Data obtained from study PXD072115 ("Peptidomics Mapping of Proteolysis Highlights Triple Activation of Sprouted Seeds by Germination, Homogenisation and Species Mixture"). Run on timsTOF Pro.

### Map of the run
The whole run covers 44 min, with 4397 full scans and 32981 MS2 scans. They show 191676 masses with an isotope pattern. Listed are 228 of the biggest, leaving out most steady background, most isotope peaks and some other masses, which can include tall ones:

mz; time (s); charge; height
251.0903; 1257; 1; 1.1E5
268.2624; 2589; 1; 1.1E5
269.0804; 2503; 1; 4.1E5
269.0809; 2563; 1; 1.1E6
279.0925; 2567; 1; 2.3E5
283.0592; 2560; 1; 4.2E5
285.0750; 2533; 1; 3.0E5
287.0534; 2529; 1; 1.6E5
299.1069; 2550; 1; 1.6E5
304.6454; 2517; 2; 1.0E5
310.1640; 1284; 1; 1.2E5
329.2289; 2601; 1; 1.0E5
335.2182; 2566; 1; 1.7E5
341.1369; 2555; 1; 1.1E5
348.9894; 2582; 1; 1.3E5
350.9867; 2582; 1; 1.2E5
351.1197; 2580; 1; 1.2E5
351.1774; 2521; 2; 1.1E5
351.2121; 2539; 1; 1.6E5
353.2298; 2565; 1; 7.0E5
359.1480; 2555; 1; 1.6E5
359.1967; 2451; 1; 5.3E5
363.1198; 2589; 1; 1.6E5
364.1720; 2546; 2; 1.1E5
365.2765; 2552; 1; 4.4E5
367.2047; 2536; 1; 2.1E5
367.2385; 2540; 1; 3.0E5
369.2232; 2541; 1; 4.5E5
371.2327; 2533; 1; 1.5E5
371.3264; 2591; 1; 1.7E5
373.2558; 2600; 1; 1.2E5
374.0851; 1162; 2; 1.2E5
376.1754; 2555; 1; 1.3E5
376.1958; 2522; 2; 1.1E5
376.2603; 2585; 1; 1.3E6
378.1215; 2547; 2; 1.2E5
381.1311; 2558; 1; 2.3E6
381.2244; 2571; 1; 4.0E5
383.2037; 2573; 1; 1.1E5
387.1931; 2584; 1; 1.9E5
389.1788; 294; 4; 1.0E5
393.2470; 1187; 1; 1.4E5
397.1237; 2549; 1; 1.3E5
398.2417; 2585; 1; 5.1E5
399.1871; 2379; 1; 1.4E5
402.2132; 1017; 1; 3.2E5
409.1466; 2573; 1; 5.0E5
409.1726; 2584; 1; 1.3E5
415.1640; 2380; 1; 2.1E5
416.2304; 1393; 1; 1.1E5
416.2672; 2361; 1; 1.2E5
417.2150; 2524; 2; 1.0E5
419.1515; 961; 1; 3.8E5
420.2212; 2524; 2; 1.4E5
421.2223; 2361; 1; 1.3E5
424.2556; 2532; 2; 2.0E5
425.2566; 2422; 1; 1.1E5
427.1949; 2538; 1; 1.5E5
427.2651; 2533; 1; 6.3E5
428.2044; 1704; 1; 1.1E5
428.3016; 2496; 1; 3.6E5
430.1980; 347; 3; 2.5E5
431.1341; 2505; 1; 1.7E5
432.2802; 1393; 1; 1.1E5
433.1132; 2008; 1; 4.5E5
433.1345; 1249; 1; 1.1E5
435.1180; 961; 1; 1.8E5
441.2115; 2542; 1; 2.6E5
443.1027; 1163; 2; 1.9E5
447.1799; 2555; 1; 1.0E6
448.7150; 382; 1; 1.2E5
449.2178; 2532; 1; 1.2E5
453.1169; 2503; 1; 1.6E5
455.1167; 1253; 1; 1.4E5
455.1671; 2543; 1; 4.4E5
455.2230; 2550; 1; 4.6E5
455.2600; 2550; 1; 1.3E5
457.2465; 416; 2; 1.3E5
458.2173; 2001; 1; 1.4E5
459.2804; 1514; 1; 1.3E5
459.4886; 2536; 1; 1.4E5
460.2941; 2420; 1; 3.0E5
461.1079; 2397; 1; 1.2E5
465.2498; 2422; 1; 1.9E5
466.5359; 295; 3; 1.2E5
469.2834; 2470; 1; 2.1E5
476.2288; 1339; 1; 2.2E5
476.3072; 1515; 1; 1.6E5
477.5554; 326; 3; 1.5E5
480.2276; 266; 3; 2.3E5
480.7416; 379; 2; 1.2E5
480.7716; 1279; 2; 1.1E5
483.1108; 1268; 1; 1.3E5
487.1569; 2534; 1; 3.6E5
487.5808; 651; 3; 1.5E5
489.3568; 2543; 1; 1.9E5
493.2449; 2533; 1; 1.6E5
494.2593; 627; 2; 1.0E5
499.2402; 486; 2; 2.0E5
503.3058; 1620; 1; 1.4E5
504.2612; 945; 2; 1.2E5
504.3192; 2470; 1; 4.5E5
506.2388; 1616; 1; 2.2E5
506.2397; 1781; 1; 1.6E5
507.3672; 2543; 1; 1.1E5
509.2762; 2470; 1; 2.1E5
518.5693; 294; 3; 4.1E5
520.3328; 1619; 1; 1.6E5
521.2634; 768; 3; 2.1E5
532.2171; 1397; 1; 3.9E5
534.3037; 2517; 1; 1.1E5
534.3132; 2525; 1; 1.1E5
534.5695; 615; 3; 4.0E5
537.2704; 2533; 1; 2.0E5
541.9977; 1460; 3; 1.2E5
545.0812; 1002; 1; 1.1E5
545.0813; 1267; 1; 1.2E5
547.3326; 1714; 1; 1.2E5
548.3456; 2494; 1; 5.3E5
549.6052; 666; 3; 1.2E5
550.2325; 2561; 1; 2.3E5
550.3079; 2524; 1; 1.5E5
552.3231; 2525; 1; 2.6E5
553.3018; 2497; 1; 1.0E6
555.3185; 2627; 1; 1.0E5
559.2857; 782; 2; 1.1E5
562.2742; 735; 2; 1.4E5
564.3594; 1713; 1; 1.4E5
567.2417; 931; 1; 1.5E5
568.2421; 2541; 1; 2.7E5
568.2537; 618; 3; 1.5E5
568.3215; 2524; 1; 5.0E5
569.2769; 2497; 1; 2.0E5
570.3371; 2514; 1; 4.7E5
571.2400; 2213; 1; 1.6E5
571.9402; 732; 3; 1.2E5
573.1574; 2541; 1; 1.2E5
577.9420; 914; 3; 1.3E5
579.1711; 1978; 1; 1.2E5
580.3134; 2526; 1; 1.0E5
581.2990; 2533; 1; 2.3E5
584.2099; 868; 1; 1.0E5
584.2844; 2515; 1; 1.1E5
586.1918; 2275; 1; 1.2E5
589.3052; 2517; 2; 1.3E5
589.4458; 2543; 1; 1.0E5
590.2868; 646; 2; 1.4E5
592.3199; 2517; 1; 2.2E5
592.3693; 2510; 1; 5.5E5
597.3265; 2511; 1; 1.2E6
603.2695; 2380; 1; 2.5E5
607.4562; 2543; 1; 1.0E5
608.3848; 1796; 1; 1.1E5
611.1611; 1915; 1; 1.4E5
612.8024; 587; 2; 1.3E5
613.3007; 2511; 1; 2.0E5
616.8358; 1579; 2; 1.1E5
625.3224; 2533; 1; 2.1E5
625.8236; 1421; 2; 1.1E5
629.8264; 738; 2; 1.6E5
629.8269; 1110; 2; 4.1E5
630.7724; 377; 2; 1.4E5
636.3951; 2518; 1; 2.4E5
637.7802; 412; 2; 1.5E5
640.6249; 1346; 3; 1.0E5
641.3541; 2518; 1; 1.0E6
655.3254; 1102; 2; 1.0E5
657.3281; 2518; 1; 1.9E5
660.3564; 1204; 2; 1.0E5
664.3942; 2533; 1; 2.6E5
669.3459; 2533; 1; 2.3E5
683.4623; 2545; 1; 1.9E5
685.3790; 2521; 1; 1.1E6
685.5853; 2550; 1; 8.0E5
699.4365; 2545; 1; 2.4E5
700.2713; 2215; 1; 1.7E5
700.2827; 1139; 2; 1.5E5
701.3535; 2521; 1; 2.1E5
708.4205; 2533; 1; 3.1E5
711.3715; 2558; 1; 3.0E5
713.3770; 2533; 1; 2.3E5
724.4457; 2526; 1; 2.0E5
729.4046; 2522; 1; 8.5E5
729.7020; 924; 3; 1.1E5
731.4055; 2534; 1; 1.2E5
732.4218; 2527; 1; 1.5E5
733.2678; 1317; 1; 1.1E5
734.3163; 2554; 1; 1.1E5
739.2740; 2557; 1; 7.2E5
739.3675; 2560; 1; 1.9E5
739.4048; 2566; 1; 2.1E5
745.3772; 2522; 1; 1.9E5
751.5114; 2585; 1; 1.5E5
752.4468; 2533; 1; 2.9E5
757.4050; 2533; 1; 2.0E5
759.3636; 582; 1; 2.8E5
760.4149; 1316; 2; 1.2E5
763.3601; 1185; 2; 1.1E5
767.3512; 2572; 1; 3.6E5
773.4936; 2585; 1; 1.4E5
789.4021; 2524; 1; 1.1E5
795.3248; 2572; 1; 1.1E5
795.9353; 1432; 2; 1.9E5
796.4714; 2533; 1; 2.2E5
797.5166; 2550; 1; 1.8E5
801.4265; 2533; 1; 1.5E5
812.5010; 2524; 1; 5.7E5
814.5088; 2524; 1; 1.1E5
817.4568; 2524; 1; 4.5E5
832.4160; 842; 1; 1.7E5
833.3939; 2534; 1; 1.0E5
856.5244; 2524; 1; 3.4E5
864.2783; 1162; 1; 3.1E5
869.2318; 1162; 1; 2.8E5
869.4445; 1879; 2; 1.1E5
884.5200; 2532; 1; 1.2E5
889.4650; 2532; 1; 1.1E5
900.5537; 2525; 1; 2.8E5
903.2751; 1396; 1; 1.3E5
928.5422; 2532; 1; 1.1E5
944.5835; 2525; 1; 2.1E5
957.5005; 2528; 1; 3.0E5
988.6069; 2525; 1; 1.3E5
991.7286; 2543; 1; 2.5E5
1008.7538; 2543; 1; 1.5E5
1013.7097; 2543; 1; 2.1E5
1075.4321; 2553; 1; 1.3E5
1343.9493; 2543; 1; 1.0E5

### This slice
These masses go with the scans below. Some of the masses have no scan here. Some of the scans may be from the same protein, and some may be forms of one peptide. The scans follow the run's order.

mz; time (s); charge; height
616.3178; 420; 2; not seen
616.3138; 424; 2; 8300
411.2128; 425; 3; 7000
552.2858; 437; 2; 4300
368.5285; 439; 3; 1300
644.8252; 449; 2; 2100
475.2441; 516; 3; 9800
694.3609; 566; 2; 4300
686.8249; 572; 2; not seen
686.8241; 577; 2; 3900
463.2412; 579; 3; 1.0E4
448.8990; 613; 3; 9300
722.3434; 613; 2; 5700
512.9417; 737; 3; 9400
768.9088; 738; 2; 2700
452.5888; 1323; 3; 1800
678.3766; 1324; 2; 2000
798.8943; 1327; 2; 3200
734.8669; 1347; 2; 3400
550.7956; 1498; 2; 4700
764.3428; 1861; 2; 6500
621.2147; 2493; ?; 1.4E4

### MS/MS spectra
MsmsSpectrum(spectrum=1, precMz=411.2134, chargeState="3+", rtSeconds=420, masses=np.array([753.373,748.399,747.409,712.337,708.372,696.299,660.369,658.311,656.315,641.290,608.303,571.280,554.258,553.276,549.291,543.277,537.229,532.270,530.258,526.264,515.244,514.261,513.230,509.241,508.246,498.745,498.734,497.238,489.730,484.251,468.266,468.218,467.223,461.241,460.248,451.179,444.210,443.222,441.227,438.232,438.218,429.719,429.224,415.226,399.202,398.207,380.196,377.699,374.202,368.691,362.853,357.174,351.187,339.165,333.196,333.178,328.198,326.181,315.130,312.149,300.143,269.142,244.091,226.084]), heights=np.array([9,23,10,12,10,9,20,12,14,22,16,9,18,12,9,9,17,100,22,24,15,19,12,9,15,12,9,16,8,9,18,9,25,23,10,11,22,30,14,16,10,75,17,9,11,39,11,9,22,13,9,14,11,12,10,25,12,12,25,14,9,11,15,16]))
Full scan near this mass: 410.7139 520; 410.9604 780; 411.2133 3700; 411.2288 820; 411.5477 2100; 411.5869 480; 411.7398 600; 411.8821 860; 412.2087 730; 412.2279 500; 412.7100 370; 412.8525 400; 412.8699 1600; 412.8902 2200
Shortlist: {"QDIQSKAQDAK": 0.99}
From: P24 oleosin-like (LOC101492171, A0A1S2XSP2)
Labelled peaks:
| m/z | ion |
|---|---|
| 333.18 | y3 |
| 461.24 | y4 |
| 532.27 | y5 |
| 660.37 | y6 |
| 747.41 | y7 |
| 374.20 | y7++ |
| 438.23 | y8++ |
| 244.09 | b2 |
| 357.17 | b3 |
| 443.22 | y4-H2O |
| 444.21 | y4-NH3 |
| 514.26 | y5-H2O |
| 515.24 | y5-NH3 |
| 429.22 | y8-H2O++ |
| 429.72 | y8-NH3++ |
| 543.28 | y10-H2O++ |
| 226.08 | b2-H2O |
| 339.17 | b3-H2O |
| 467.22 | b4-H2O |
| 468.22 | b4-NH3 |
| 554.26 | b5-H2O |
| 441.23 | b8-H2O++ |
| 498.75 | b9-H2O++ |
| 315.13 | int(AQD) |
| 328.20 | int(KAQ) |
| 415.23 | int(QSKA) |

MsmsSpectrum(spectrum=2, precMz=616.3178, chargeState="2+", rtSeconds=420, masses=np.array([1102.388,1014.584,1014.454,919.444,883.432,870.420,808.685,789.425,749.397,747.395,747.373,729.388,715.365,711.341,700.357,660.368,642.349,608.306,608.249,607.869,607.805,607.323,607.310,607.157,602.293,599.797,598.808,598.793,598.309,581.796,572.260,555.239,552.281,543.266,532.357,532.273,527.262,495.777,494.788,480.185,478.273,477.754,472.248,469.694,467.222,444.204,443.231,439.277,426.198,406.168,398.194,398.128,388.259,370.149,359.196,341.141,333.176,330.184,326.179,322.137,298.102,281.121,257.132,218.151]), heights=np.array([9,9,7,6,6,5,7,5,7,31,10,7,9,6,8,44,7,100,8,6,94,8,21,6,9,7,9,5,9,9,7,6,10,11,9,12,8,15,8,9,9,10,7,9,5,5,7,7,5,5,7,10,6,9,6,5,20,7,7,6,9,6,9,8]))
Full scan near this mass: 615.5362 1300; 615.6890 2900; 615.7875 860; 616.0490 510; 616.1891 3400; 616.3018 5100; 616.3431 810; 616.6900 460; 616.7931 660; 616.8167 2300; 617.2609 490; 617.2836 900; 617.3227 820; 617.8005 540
The same neutral mass as scan 1, in a different charge state and at about the same time. Recurring here: scan 1's y3, y5, y6 and y7.
Shortlist: {"QDIQSKAQDAK": 0.99}
From: P24 oleosin-like (LOC101492171, A0A1S2XSP2)
Labelled peaks:
| m/z | ion |
|---|---|
| 218.15 | y2 |
| 333.18 | y3 |
| 532.27 | y5 |
| 660.37 | y6 |
| 747.40 | y7 |
| 552.28 | y10++ |
| 572.26 | b5 |
| 700.36 | b6 |
| 543.27 | b10++ |
| 443.23 | y4-H2O |
| 444.20 | y4-NH3 |
| 642.35 | y6-H2O |
| 729.39 | y7-H2O |
| 467.22 | b4-H2O |
| 555.24 | b5-NH3 |
| 607.31 | prec-H2O++ |
| 607.81 | prec-NH3++ |
| 608.31 | prec-NH3++ 13C |

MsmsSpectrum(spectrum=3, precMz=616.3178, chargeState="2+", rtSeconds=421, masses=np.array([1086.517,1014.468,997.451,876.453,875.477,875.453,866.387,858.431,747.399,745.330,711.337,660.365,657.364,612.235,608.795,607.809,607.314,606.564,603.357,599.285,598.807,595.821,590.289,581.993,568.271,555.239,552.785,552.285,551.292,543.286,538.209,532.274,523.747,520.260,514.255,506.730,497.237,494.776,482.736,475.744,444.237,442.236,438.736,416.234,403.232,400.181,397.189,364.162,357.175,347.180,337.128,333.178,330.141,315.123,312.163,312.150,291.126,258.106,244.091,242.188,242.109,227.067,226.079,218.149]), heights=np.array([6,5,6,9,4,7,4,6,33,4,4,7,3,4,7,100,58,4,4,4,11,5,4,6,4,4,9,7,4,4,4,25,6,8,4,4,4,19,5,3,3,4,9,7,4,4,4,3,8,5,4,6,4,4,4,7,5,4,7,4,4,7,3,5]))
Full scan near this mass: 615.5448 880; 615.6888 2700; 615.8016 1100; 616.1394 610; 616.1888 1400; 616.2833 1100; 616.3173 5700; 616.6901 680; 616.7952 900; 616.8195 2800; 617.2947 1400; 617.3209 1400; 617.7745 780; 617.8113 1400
The same precursor as scan 2 and at about the same time. The peaks in common include that scan's y2, y3, y5, y6, y7 and y10++.
Shortlist: {"QDIQSKAQDAK": 0.99}
From: P24 oleosin-like (LOC101492171, A0A1S2XSP2)
Labelled peaks:
| m/z | ion |
|---|---|
| 218.15 | y2 |
| 333.18 | y3 |
| 532.27 | y5 |
| 660.37 | y6 |
| 747.40 | y7 |
| 875.45 | y8 |
| 494.78 | y9++ |
| 552.29 | y10++ |
| 244.09 | b2 |
| 357.18 | b3 |
| 1014.47 | b9 |
| 514.26 | y5-H2O |
| 858.43 | y8-NH3 |
| 543.29 | y10-H2O++ |
| 226.08 | b2-H2O |
| 227.07 | b2-NH3 |
| 555.24 | b5-NH3 |
| 997.45 | b9-NH3 |
| 607.31 | prec-H2O++ |
| 607.81 | prec-NH3++ |
| 552.79 | y10++ 13C |

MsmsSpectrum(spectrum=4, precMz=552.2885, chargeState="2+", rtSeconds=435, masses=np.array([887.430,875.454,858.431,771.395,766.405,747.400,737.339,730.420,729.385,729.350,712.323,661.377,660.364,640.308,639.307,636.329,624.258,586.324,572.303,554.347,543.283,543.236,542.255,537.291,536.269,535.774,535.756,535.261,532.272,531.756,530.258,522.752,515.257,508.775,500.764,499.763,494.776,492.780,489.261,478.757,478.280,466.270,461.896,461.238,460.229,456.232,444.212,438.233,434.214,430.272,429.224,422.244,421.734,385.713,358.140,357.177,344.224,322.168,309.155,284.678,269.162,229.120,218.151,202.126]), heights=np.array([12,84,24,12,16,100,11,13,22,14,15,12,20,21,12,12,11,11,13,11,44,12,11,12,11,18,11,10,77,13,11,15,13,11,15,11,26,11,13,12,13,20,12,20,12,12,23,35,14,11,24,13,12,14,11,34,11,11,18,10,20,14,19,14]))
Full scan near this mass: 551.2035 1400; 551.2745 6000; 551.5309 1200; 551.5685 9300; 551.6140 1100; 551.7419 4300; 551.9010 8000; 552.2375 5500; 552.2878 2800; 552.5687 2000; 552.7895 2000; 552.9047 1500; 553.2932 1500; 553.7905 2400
Relative to scan 1, this peptide measures about 128.06 Da lighter. Recurring here: that scan's y4, y5, y6, y7 and y8++. Moved by the same mass: that scan's b3 to 229.12 (b2 here).
Shortlist: {"DIQSKAQDAK": 0.99}
From: P24 oleosin-like (LOC101492171, A0A1S2XSP2)
Labelled peaks:
| m/z | ion |
|---|---|
| 218.15 | y2 |
| 461.24 | y4 |
| 532.27 | y5 |
| 660.36 | y6 |
| 747.40 | y7 |
| 875.45 | y8 |
| 438.23 | y8++ |
| 494.78 | y9++ |
| 229.12 | b2 |
| 357.18 | b3 |
| 444.21 | b4 |
| 572.30 | b5 |
| 322.17 | b6++ |
| 771.40 | b7 |
| 729.39 | y7-H2O |
| 858.43 | y8-NH3 |
| 429.22 | y8-H2O++ |
| 543.28 | prec-H2O++ |

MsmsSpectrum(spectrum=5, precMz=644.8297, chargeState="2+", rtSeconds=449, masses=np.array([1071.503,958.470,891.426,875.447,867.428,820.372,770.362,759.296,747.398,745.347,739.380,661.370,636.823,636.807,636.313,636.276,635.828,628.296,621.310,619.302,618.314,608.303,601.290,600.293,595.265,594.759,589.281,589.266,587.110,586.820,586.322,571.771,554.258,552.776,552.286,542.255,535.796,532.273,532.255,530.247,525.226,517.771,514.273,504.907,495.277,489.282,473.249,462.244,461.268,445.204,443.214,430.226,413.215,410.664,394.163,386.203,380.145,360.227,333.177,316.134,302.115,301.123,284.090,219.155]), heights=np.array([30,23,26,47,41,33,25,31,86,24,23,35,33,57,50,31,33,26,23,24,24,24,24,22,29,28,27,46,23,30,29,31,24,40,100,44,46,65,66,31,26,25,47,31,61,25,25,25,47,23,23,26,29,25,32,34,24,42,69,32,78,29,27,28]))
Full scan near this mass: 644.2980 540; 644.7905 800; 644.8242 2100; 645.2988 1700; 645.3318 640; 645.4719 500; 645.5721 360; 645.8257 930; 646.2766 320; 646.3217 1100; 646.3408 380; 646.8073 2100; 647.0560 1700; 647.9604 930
Relative to scan 2, the neutral mass is about 57.02 Da heavier. The peaks in common include scan 2's y3, y5, y7 and y10++. Moved by the same mass, divided by the ion's charge: that scan's b10++ to 571.77 (b11++ here).
Shortlist: {"GQDIQSKAQDAK": 0.95}
From: P24 oleosin-like (LOC101492171, A0A1S2XSP2)
Labelled peaks:
| m/z | ion |
|---|---|
| 333.18 | y3 |
| 532.27 | y5 |
| 747.40 | y7 |
| 875.45 | y8 |
| 552.29 | y10++ |
| 542.26 | b5 |
| 1071.50 | b10 |
| 571.77 | b11++ |
| 284.09 | b3-NH3 |
| 525.23 | b5-NH3 |
| 739.38 | b7-H2O |
| 635.83 | prec-H2O++ |
| 636.31 | prec-NH3++ |

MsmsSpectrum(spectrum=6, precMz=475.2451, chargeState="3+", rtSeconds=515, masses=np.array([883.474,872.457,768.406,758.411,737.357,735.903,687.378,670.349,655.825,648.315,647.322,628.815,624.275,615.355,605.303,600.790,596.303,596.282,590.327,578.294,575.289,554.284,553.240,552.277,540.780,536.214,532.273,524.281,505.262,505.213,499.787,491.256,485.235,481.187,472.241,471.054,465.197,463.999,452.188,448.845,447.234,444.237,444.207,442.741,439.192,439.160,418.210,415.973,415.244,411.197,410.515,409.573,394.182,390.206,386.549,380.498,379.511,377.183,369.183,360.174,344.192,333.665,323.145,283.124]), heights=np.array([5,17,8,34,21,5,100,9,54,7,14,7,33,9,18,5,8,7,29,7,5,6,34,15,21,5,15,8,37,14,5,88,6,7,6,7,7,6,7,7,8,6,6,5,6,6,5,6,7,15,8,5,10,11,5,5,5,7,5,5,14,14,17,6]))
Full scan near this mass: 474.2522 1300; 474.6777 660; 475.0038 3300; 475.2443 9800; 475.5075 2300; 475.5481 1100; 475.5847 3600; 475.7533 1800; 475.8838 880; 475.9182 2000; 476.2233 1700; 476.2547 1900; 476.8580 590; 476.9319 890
Shortlist: {"ITEAHNAPVTSQR": 0.99}
From: Peroxygenase isoform X1 (LOC101510360, A0A1S2XXQ4)
Labelled peaks:
| m/z | ion |
|---|---|
| 390.21 | y3 |
| 491.26 | y4 |
| 590.33 | y5 |
| 687.38 | y6 |
| 344.19 | y6++ |
| 758.41 | y7 |
| 872.46 | y8 |
| 505.26 | y9++ |
| 540.78 | y10++ |
| 605.30 | y11++ |
| 655.83 | y12++ |
| 552.28 | b5 |
| 333.67 | b6++ |
| 737.36 | b7 |
| 369.18 | b7++ |
| 670.35 | y6-NH3 |
| 532.27 | y10-NH3++ |
| 648.32 | b6-H2O |
| 360.17 | b7-H2O++ |
| 524.28 | a5 |
| 323.15 | int(AHN) |
| 394.18 | int(AHNA) |
| 439.19 | int(TEAH) |
| 452.19 | int(EAHN) |

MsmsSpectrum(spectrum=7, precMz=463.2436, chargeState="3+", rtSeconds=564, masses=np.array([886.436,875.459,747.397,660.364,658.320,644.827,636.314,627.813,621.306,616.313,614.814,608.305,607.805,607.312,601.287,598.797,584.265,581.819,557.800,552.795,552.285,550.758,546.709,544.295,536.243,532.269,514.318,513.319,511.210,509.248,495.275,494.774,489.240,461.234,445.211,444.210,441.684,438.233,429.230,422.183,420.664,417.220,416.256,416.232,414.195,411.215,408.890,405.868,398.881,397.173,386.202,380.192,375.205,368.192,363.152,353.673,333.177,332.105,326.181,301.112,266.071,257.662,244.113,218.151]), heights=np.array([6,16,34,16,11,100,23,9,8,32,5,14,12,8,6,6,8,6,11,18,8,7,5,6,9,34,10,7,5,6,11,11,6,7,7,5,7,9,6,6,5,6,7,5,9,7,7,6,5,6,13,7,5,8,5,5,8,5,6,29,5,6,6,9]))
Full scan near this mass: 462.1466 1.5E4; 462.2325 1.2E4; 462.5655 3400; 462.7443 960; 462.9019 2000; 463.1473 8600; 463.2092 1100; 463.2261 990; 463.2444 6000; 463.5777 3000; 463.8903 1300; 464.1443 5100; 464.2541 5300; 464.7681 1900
Relative to scan 5, the neutral mass is about 99.06 Da heavier. Recurring here: scan 5's y3, y5, y7, y8 and y10++. Shifted by that mass, divided by the ion's charge: scan 5's b11++ to 621.31 (b12++ here).
Shortlist: {"VGQDIQSKAQDAK": 0.99}
From: P24 oleosin-like (LOC101492171, A0A1S2XSP2)
Labelled peaks:
| m/z | ion |
|---|---|
| 218.15 | y2 |
| 333.18 | y3 |
| 461.23 | y4 |
| 532.27 | y5 |
| 660.36 | y6 |
| 747.40 | y7 |
| 875.46 | y8 |
| 438.23 | y8++ |
| 494.77 | y9++ |
| 552.29 | y10++ |
| 616.31 | y11++ |
| 411.22 | y11+++ |
| 644.83 | y12++ |
| 621.31 | b12++ |
| 444.21 | y4-NH3 |
| 429.23 | y8-H2O++ |
| 607.31 | y11-H2O++ |
| 607.81 | y11-NH3++ |
| 636.31 | y12-NH3++ |
| 301.11 | int(GQD) |
| 414.20 | int(GQDI) |
| 495.28 | y9++ 13C |
| 608.31 | y11-NH3++ 13C |

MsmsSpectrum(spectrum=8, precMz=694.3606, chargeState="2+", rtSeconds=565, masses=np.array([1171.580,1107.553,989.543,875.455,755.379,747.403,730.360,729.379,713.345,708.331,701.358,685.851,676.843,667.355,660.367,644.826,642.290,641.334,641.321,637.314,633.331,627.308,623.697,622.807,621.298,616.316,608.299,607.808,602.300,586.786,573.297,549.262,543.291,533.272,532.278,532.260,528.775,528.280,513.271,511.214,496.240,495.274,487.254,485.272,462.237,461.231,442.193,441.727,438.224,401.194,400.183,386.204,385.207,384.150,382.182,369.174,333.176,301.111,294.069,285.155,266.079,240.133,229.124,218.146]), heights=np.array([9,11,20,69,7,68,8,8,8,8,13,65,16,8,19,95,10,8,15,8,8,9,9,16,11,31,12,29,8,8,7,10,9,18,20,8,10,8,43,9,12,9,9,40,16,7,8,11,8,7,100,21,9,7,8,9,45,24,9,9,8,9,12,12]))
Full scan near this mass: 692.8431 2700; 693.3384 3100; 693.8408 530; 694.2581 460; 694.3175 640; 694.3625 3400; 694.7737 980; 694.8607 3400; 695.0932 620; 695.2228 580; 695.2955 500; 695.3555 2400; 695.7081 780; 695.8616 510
The same neutral mass as scan 7, in a different charge state and at about the same time. Shared peaks include that scan's y4, y5, y6, y7, y8, y8++, y11++ and y12++.
Shortlist: {"VGQDIQSKAQDAK": 0.99}
From: P24 oleosin-like (LOC101492171, A0A1S2XSP2)
Labelled peaks:
| m/z | ion |
|---|---|
| 218.15 | y2 |
| 333.18 | y3 |
| 461.23 | y4 |
| 532.28 | y5 |
| 660.37 | y6 |
| 747.40 | y7 |
| 875.46 | y8 |
| 438.22 | y8++ |
| 616.32 | y11++ |
| 644.83 | y12++ |
| 285.16 | b3 |
| 400.18 | b4 |
| 513.27 | b5 |
| 641.32 | b6 |
| 528.28 | b10++ |
| 621.30 | b12++ |
| 729.38 | y7-H2O |
| 730.36 | y7-NH3 |
| 543.29 | y10-H2O++ |
| 607.81 | y11-NH3++ |
| 496.24 | b5-NH3 |
| 485.27 | a5 |
| 685.85 | prec-NH3++ |
| 301.11 | int(GQD) |

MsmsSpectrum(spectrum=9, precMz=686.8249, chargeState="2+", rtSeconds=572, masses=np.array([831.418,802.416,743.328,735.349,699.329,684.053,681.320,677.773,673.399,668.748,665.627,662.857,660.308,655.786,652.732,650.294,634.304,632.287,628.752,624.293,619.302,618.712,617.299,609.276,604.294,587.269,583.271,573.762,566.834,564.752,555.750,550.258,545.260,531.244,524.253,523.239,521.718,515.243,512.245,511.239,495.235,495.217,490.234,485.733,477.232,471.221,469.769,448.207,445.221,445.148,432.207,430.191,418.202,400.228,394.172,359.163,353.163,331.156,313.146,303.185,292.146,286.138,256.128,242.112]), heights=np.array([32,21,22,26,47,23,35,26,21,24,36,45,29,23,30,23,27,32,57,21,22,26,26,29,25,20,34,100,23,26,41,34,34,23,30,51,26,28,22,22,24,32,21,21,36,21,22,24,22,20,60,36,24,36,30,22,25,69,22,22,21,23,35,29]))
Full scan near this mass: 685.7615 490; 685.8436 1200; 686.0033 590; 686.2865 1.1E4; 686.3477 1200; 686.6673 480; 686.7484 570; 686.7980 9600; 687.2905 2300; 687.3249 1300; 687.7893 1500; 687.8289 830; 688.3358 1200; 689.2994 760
Shortlist: {"TSAATTTTGSTTTTA": 0.90}
From: P24 oleosin-like (LOC101492171, A0A1S2XSP2)
Labelled peaks:
| m/z | ion |
|---|---|
| 292.15 | y3 |
| 331.16 | b4 |
| 432.21 | b5 |
| 634.30 | b7 |
| 735.35 | b8 |
| 242.11 | b3-H2O |
| 313.15 | b4-H2O |
| 515.24 | b6-H2O |

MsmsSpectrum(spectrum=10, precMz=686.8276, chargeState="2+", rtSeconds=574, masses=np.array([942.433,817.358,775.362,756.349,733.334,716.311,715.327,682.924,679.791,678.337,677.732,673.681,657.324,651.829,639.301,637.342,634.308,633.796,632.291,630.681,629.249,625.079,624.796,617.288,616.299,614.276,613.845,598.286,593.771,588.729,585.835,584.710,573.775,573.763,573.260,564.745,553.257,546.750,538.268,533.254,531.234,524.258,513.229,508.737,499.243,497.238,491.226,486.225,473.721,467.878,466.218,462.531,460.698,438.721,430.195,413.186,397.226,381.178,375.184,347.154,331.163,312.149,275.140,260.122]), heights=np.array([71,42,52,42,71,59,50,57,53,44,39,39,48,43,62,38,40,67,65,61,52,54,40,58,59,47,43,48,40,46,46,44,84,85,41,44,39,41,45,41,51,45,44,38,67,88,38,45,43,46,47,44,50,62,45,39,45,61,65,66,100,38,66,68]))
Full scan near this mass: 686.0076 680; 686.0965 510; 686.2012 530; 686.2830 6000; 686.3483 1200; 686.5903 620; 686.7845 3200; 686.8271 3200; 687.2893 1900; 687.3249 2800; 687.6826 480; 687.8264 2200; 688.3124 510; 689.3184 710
Shortlist: none found

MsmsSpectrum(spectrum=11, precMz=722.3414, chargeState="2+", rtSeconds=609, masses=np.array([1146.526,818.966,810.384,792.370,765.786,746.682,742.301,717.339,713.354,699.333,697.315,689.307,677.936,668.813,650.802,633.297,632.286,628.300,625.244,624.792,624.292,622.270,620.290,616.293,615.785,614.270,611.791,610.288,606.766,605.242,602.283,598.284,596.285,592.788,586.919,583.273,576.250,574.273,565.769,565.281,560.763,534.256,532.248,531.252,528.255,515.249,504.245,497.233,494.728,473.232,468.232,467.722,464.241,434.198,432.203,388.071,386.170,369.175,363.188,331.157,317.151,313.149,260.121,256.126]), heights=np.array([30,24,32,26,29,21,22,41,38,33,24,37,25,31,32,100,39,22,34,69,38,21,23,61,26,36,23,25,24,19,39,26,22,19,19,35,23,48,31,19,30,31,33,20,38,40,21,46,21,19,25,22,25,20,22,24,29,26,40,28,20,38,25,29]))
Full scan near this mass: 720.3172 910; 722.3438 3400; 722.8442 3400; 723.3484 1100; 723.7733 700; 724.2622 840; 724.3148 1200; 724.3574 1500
Against scan 9, this peptide measures about 71.03 Da heavier. The peaks in common include that scan's b4 and b5. Moved by the same mass: scan 9's y3 to 363.19 (y4 here).
Shortlist: {"TSAATTTTGSTTTTAA": 0.99}
From: P24 oleosin-like (LOC101492171, A0A1S2XSP2)
Labelled peaks:
| m/z | ion |
|---|---|
| 363.19 | y4 |
| 464.24 | y5 |
| 565.28 | y6 |
| 810.38 | y9 |
| 260.12 | b3 |
| 331.16 | b4 |
| 432.20 | b5 |
| 792.37 | b9 |
| 313.15 | b4-H2O |
| 515.25 | b6-H2O |
| 616.29 | b7-H2O |
| 717.34 | b8-H2O |

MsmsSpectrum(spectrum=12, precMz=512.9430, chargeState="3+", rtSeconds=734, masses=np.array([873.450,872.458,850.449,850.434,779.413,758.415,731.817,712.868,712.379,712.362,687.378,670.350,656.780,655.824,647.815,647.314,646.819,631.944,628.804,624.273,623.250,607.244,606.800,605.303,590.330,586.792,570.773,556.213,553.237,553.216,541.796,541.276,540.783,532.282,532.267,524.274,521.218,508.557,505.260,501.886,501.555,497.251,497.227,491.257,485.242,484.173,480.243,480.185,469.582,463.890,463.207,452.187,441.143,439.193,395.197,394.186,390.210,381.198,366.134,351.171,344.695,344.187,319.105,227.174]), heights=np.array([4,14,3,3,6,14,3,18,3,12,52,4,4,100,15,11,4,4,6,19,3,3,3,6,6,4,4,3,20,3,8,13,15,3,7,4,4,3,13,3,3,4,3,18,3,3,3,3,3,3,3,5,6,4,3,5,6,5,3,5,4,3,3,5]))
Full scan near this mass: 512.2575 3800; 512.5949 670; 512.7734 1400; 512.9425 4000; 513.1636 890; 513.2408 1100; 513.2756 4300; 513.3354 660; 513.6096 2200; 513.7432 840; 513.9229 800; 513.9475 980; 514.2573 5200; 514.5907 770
Against scan 6, this peptide measures about 113.09 Da heavier. Shared peaks include scan 6's y6, y6++, y7, y8, y9++, y10++, y11++ and y12++. Shifted by that mass: scan 6's b7 to 850.45 (b8 here).
Shortlist: {"LITEAHNAPVTSQR": 0.99}
From: Peroxygenase isoform X1 (LOC101510360, A0A1S2XXQ4)
Labelled peaks:
| m/z | ion |
|---|---|
| 390.21 | y3 |
| 491.26 | y4 |
| 590.33 | y5 |
| 687.38 | y6 |
| 344.19 | y6++ |
| 758.42 | y7 |
| 872.46 | y8 |
| 505.26 | y9++ |
| 540.78 | y10++ |
| 605.30 | y11++ |
| 655.82 | y12++ |
| 712.36 | y13++ |
| 227.17 | b2 |
| 779.41 | b7 |
| 850.45 | b8 |
| 670.35 | y6-NH3 |
| 532.27 | y10-NH3++ |
| 646.82 | y12-H2O++ |
| 647.31 | y12-NH3++ |
| 381.20 | b7-H2O++ |
| 394.19 | int(AHNA) |
| 439.19 | int(TEAH) |
| 452.19 | int(EAHN) |
| 647.82 | y12-NH3++ 13C |
| 712.87 | y13++ 13C |

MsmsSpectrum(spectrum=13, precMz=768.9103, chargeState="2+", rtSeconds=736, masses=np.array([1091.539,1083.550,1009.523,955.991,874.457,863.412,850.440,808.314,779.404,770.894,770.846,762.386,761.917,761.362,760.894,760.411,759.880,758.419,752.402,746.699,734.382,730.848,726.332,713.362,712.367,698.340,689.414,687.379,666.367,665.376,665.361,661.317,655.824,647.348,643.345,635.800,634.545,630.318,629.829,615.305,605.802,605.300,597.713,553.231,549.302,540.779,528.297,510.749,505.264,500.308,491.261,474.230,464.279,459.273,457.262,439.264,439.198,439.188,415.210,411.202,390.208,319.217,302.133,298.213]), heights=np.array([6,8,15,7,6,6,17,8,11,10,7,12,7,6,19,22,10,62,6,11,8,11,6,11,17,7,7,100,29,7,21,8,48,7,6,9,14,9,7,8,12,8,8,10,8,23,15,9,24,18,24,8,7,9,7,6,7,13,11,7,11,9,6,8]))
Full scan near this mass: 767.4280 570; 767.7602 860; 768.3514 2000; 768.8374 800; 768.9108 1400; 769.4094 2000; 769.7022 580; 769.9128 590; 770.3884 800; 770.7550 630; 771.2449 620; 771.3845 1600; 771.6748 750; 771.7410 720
Same neutral mass as scan 12, at another charge and at about the same time. Recurring here: scan 12's y4, y6, y7, y9++, y10++, y11++, y12++ and y13++.
Shortlist: {"LITEAHNAPVTSQR": 0.99}
From: Peroxygenase isoform X1 (LOC101510360, A0A1S2XXQ4)
Labelled peaks:
| m/z | ion |
|---|---|
| 390.21 | y3 |
| 491.26 | y4 |
| 687.38 | y6 |
| 758.42 | y7 |
| 1009.52 | y9 |
| 505.26 | y9++ |
| 540.78 | y10++ |
| 605.30 | y11++ |
| 655.82 | y12++ |
| 712.37 | y13++ |
| 457.26 | b4 |
| 528.30 | b5 |
| 665.36 | b6 |
| 779.40 | b7 |
| 850.44 | b8 |
| 474.23 | y4-NH3 |
| 647.35 | b6-H2O |
| 762.39 | b7-NH3 |
| 500.31 | a5 |
| 302.13 | int(TEA) |
| 605.80 | y11++ 13C |

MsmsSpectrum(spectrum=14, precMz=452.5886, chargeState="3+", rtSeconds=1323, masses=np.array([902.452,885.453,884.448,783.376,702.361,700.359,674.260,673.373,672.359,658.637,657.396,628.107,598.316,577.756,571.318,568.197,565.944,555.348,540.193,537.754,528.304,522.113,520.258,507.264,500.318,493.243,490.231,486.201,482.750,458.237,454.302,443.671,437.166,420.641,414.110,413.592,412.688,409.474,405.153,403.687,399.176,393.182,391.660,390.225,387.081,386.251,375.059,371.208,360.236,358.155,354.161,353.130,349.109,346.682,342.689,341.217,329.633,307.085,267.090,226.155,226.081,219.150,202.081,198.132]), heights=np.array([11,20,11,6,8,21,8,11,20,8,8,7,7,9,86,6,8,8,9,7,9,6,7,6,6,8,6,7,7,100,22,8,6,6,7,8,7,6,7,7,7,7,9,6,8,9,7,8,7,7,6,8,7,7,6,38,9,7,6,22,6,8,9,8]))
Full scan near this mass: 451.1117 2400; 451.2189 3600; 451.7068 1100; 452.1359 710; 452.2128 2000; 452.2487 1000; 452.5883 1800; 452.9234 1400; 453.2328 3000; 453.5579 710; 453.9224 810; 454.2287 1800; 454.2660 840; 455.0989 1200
Shortlist: {"VRSDLETTIPKP": 0.99}
From: Peroxygenase isoform X1 (LOC101510360, A0A1S2XXQ4)
Labelled peaks:
| m/z | ion |
|---|---|
| 341.22 | y3 |
| 454.30 | y4 |
| 555.35 | y5 |
| 458.24 | b4 |
| 571.32 | b5 |
| 700.36 | b6 |
| 902.45 | b8 |
| 226.16 | y2-H2O |
| 884.45 | b8-H2O |

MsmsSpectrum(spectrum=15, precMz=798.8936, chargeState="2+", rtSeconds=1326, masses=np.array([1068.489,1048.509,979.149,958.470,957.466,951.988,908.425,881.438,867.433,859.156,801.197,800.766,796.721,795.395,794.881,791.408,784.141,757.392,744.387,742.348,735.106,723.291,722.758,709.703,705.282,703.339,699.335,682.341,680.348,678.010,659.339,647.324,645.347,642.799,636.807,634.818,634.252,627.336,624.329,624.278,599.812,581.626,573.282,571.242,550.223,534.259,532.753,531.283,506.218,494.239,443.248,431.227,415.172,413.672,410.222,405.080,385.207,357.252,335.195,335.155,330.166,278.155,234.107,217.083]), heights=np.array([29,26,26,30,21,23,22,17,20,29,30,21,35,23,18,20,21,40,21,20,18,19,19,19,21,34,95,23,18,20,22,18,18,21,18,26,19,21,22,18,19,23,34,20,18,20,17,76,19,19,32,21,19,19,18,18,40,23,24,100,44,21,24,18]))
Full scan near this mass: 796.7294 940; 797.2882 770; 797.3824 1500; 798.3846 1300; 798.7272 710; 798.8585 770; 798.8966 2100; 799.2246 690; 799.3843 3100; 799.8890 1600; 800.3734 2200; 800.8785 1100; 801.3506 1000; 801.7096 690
Shortlist: {"ESLITEAHNAPVTSQ": 0.98}
From: Peroxygenase isoform X1 (LOC101510360, A0A1S2XXQ4)
Labelled peaks:
| m/z | ion |
|---|---|
| 234.11 | y2 |
| 335.16 | y3 |
| 531.28 | y5 |
| 217.08 | b2 |
| 330.17 | b3 |
| 443.25 | b4 |
| 744.39 | b7 |
| 881.44 | b8 |
| 682.34 | b13++ |
| 699.34 | y7-NH3 |
| 1048.51 | b10-H2O |
| 573.28 | b11-H2O++ |
| 385.21 | int(PVTS) |

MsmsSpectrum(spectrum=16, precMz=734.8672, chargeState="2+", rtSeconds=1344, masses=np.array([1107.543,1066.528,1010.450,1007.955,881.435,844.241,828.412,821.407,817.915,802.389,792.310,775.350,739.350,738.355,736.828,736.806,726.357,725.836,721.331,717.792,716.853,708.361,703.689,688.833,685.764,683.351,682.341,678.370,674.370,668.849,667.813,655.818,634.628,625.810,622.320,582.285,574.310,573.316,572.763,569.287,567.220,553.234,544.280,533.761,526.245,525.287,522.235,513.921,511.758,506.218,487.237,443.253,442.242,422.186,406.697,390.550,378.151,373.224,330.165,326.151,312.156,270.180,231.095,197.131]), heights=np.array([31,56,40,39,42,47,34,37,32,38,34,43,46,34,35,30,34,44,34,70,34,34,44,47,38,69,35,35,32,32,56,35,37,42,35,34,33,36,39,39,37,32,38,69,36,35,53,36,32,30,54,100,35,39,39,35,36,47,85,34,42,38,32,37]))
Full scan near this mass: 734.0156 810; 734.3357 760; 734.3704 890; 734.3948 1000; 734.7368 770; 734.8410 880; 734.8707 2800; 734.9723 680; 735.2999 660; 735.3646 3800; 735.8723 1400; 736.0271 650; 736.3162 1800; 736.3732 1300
Shortlist: {"ESLITEAHNAPVTS": 0.30, "anything else": 0.70}
From: Peroxygenase isoform X1 (LOC101510360, A0A1S2XXQ4), if the peptide is right
Labelled peaks:
| m/z | ion |
|---|---|
| 330.17 | b3 |
| 443.25 | b4 |
| 881.44 | b8 |
| 1066.53 | b10 |
| 533.76 | b10++ |
| 582.29 | b11++ |
| 682.34 | b13++ |
| 312.16 | b3-H2O |
| 726.36 | prec-NH3++ |

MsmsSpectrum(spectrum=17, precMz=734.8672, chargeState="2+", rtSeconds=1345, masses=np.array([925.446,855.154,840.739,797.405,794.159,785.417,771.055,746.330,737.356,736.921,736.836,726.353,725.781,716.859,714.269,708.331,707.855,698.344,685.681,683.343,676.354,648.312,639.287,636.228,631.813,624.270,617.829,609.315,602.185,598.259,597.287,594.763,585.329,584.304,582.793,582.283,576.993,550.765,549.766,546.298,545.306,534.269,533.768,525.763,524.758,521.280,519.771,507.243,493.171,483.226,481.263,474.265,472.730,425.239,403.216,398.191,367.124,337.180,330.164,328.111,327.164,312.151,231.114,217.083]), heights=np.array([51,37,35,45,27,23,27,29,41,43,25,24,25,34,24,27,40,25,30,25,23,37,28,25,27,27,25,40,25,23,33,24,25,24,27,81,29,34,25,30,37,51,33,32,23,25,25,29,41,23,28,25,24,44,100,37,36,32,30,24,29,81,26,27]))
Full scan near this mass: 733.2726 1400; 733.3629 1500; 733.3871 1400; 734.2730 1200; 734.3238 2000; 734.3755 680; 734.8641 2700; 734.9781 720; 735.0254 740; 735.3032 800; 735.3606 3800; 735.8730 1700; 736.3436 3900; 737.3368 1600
Shortlist: {"ESLITEAHNAPVTS": 0.99}
From: Peroxygenase isoform X1 (LOC101510360, A0A1S2XXQ4)
Labelled peaks:
| m/z | ion |
|---|---|
| 403.22 | y4 |
| 474.27 | y5 |
| 925.45 | y9 |
| 217.08 | b2 |
| 330.16 | b3 |
| 533.77 | b10++ |
| 582.28 | b11++ |
| 631.81 | b12++ |
| 708.33 | y7-NH3 |
| 617.83 | y12-H2O++ |
| 312.15 | b3-H2O |
| 425.24 | b4-H2O |
| 524.76 | b10-H2O++ |
| 726.35 | prec-NH3++ |

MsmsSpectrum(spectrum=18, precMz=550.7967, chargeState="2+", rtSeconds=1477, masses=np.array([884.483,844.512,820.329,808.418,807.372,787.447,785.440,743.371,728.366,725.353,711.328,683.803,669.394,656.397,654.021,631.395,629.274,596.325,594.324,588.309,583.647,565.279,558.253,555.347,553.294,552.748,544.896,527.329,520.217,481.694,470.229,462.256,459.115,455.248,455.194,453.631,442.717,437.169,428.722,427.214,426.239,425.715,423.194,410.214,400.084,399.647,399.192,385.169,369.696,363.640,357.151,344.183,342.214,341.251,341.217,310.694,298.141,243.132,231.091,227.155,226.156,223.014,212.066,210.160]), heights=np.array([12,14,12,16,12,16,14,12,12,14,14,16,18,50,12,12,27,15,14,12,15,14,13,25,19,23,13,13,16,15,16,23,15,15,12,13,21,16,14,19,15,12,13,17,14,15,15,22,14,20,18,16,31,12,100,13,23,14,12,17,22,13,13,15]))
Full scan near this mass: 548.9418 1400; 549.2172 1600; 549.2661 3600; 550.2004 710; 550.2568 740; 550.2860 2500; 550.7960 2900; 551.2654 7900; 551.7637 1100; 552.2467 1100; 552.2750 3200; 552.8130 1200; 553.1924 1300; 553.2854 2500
Shortlist: {"SDLETTIPKP": 0.90}
From: Peroxygenase isoform X1 (LOC101510360, A0A1S2XXQ4)
Labelled peaks:
| m/z | ion |
|---|---|
| 341.22 | y3 |
| 555.35 | y5 |
| 656.40 | y6 |
| 785.44 | y7 |
| 226.16 | y2-H2O |
| 298.14 | b3-H2O |
| 629.27 | b6-H2O |
| 344.18 | int(LET) |

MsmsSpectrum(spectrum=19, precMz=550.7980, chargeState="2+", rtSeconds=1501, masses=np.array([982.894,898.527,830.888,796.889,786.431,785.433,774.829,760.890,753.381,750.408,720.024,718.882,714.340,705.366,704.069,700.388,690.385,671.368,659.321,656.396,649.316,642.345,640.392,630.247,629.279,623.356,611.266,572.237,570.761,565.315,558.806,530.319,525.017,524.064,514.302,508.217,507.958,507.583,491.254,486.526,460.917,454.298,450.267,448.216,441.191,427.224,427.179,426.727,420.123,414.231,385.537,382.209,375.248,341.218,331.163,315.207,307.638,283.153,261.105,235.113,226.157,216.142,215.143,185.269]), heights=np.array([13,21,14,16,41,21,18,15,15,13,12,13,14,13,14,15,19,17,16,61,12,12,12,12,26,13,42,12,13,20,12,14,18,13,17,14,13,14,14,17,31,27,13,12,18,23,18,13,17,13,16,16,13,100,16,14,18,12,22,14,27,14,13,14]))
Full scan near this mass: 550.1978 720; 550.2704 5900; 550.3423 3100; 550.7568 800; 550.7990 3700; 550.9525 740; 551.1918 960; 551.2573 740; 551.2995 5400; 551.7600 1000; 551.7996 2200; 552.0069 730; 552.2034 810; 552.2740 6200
The same precursor as scan 18 and at about the same time. Recurring here: scan 18's y3, y6 and y7.
Shortlist: {"SDLETTIPKP": 0.99}
From: Peroxygenase isoform X1 (LOC101510360, A0A1S2XXQ4)
Labelled peaks:
| m/z | ion |
|---|---|
| 341.22 | y3 |
| 454.30 | y4 |
| 656.40 | y6 |
| 785.43 | y7 |
| 898.53 | y8 |
| 226.16 | y2-H2O |
| 427.18 | b4-H2O |
| 629.28 | b6-H2O |

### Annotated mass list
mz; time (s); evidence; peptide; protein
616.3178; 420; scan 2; QDIQSKAQDAK; P24 oleosin-like (A0A1S2XSP2)
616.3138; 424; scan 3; QDIQSKAQDAK; P24 oleosin-like (A0A1S2XSP2)
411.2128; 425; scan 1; QDIQSKAQDAK; P24 oleosin-like (A0A1S2XSP2)
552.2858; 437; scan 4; DIQSKAQDAK; P24 oleosin-like (A0A1S2XSP2)
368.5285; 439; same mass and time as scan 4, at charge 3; DIQSKAQDAK; P24 oleosin-like (A0A1S2XSP2)
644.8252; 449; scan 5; GQDIQSKAQDAK; P24 oleosin-like (A0A1S2XSP2)
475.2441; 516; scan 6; ITEAHNAPVTSQR; Peroxygenase isoform X1 (A0A1S2XXQ4)
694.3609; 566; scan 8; VGQDIQSKAQDAK; P24 oleosin-like (A0A1S2XSP2)
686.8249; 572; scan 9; TSAATTTTGSTTTTA; P24 oleosin-like (A0A1S2XSP2)
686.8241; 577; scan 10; unassigned; -
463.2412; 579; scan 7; VGQDIQSKAQDAK; P24 oleosin-like (A0A1S2XSP2)
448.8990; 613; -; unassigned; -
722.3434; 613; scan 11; TSAATTTTGSTTTTAA; P24 oleosin-like (A0A1S2XSP2)
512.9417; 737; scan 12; LITEAHNAPVTSQR; Peroxygenase isoform X1 (A0A1S2XXQ4)
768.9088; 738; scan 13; LITEAHNAPVTSQR; Peroxygenase isoform X1 (A0A1S2XXQ4)
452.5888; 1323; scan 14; VRSDLETTIPKP; Peroxygenase isoform X1 (A0A1S2XXQ4)
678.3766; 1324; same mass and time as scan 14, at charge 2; VRSDLETTIPKP; Peroxygenase isoform X1 (A0A1S2XXQ4)
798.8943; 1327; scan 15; ESLITEAHNAPVTSQ; Peroxygenase isoform X1 (A0A1S2XXQ4)
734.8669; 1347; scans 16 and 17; ESLITEAHNAPVTS; Peroxygenase isoform X1 (A0A1S2XXQ4)
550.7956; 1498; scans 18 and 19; SDLETTIPKP; Peroxygenase isoform X1 (A0A1S2XXQ4)
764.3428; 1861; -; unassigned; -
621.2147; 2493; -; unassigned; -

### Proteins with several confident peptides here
- Scans 1, 2, 3, 4, 5, 7, 8, 9 and 11: 6 peptides of P24 oleosin-like (LOC101492171, A0A1S2XSP2). These scans cover residues 173-185 and 187-202 of its 203 residues.
- Scans 6, 12, 13, 14, 15, 17, 18 and 19: 6 peptides of Peroxygenase isoform X1 (LOC101510360, A0A1S2XXQ4). These scans cover residues 8-23 and 25-36 of its 240 residues. Scan 16 may belong here too.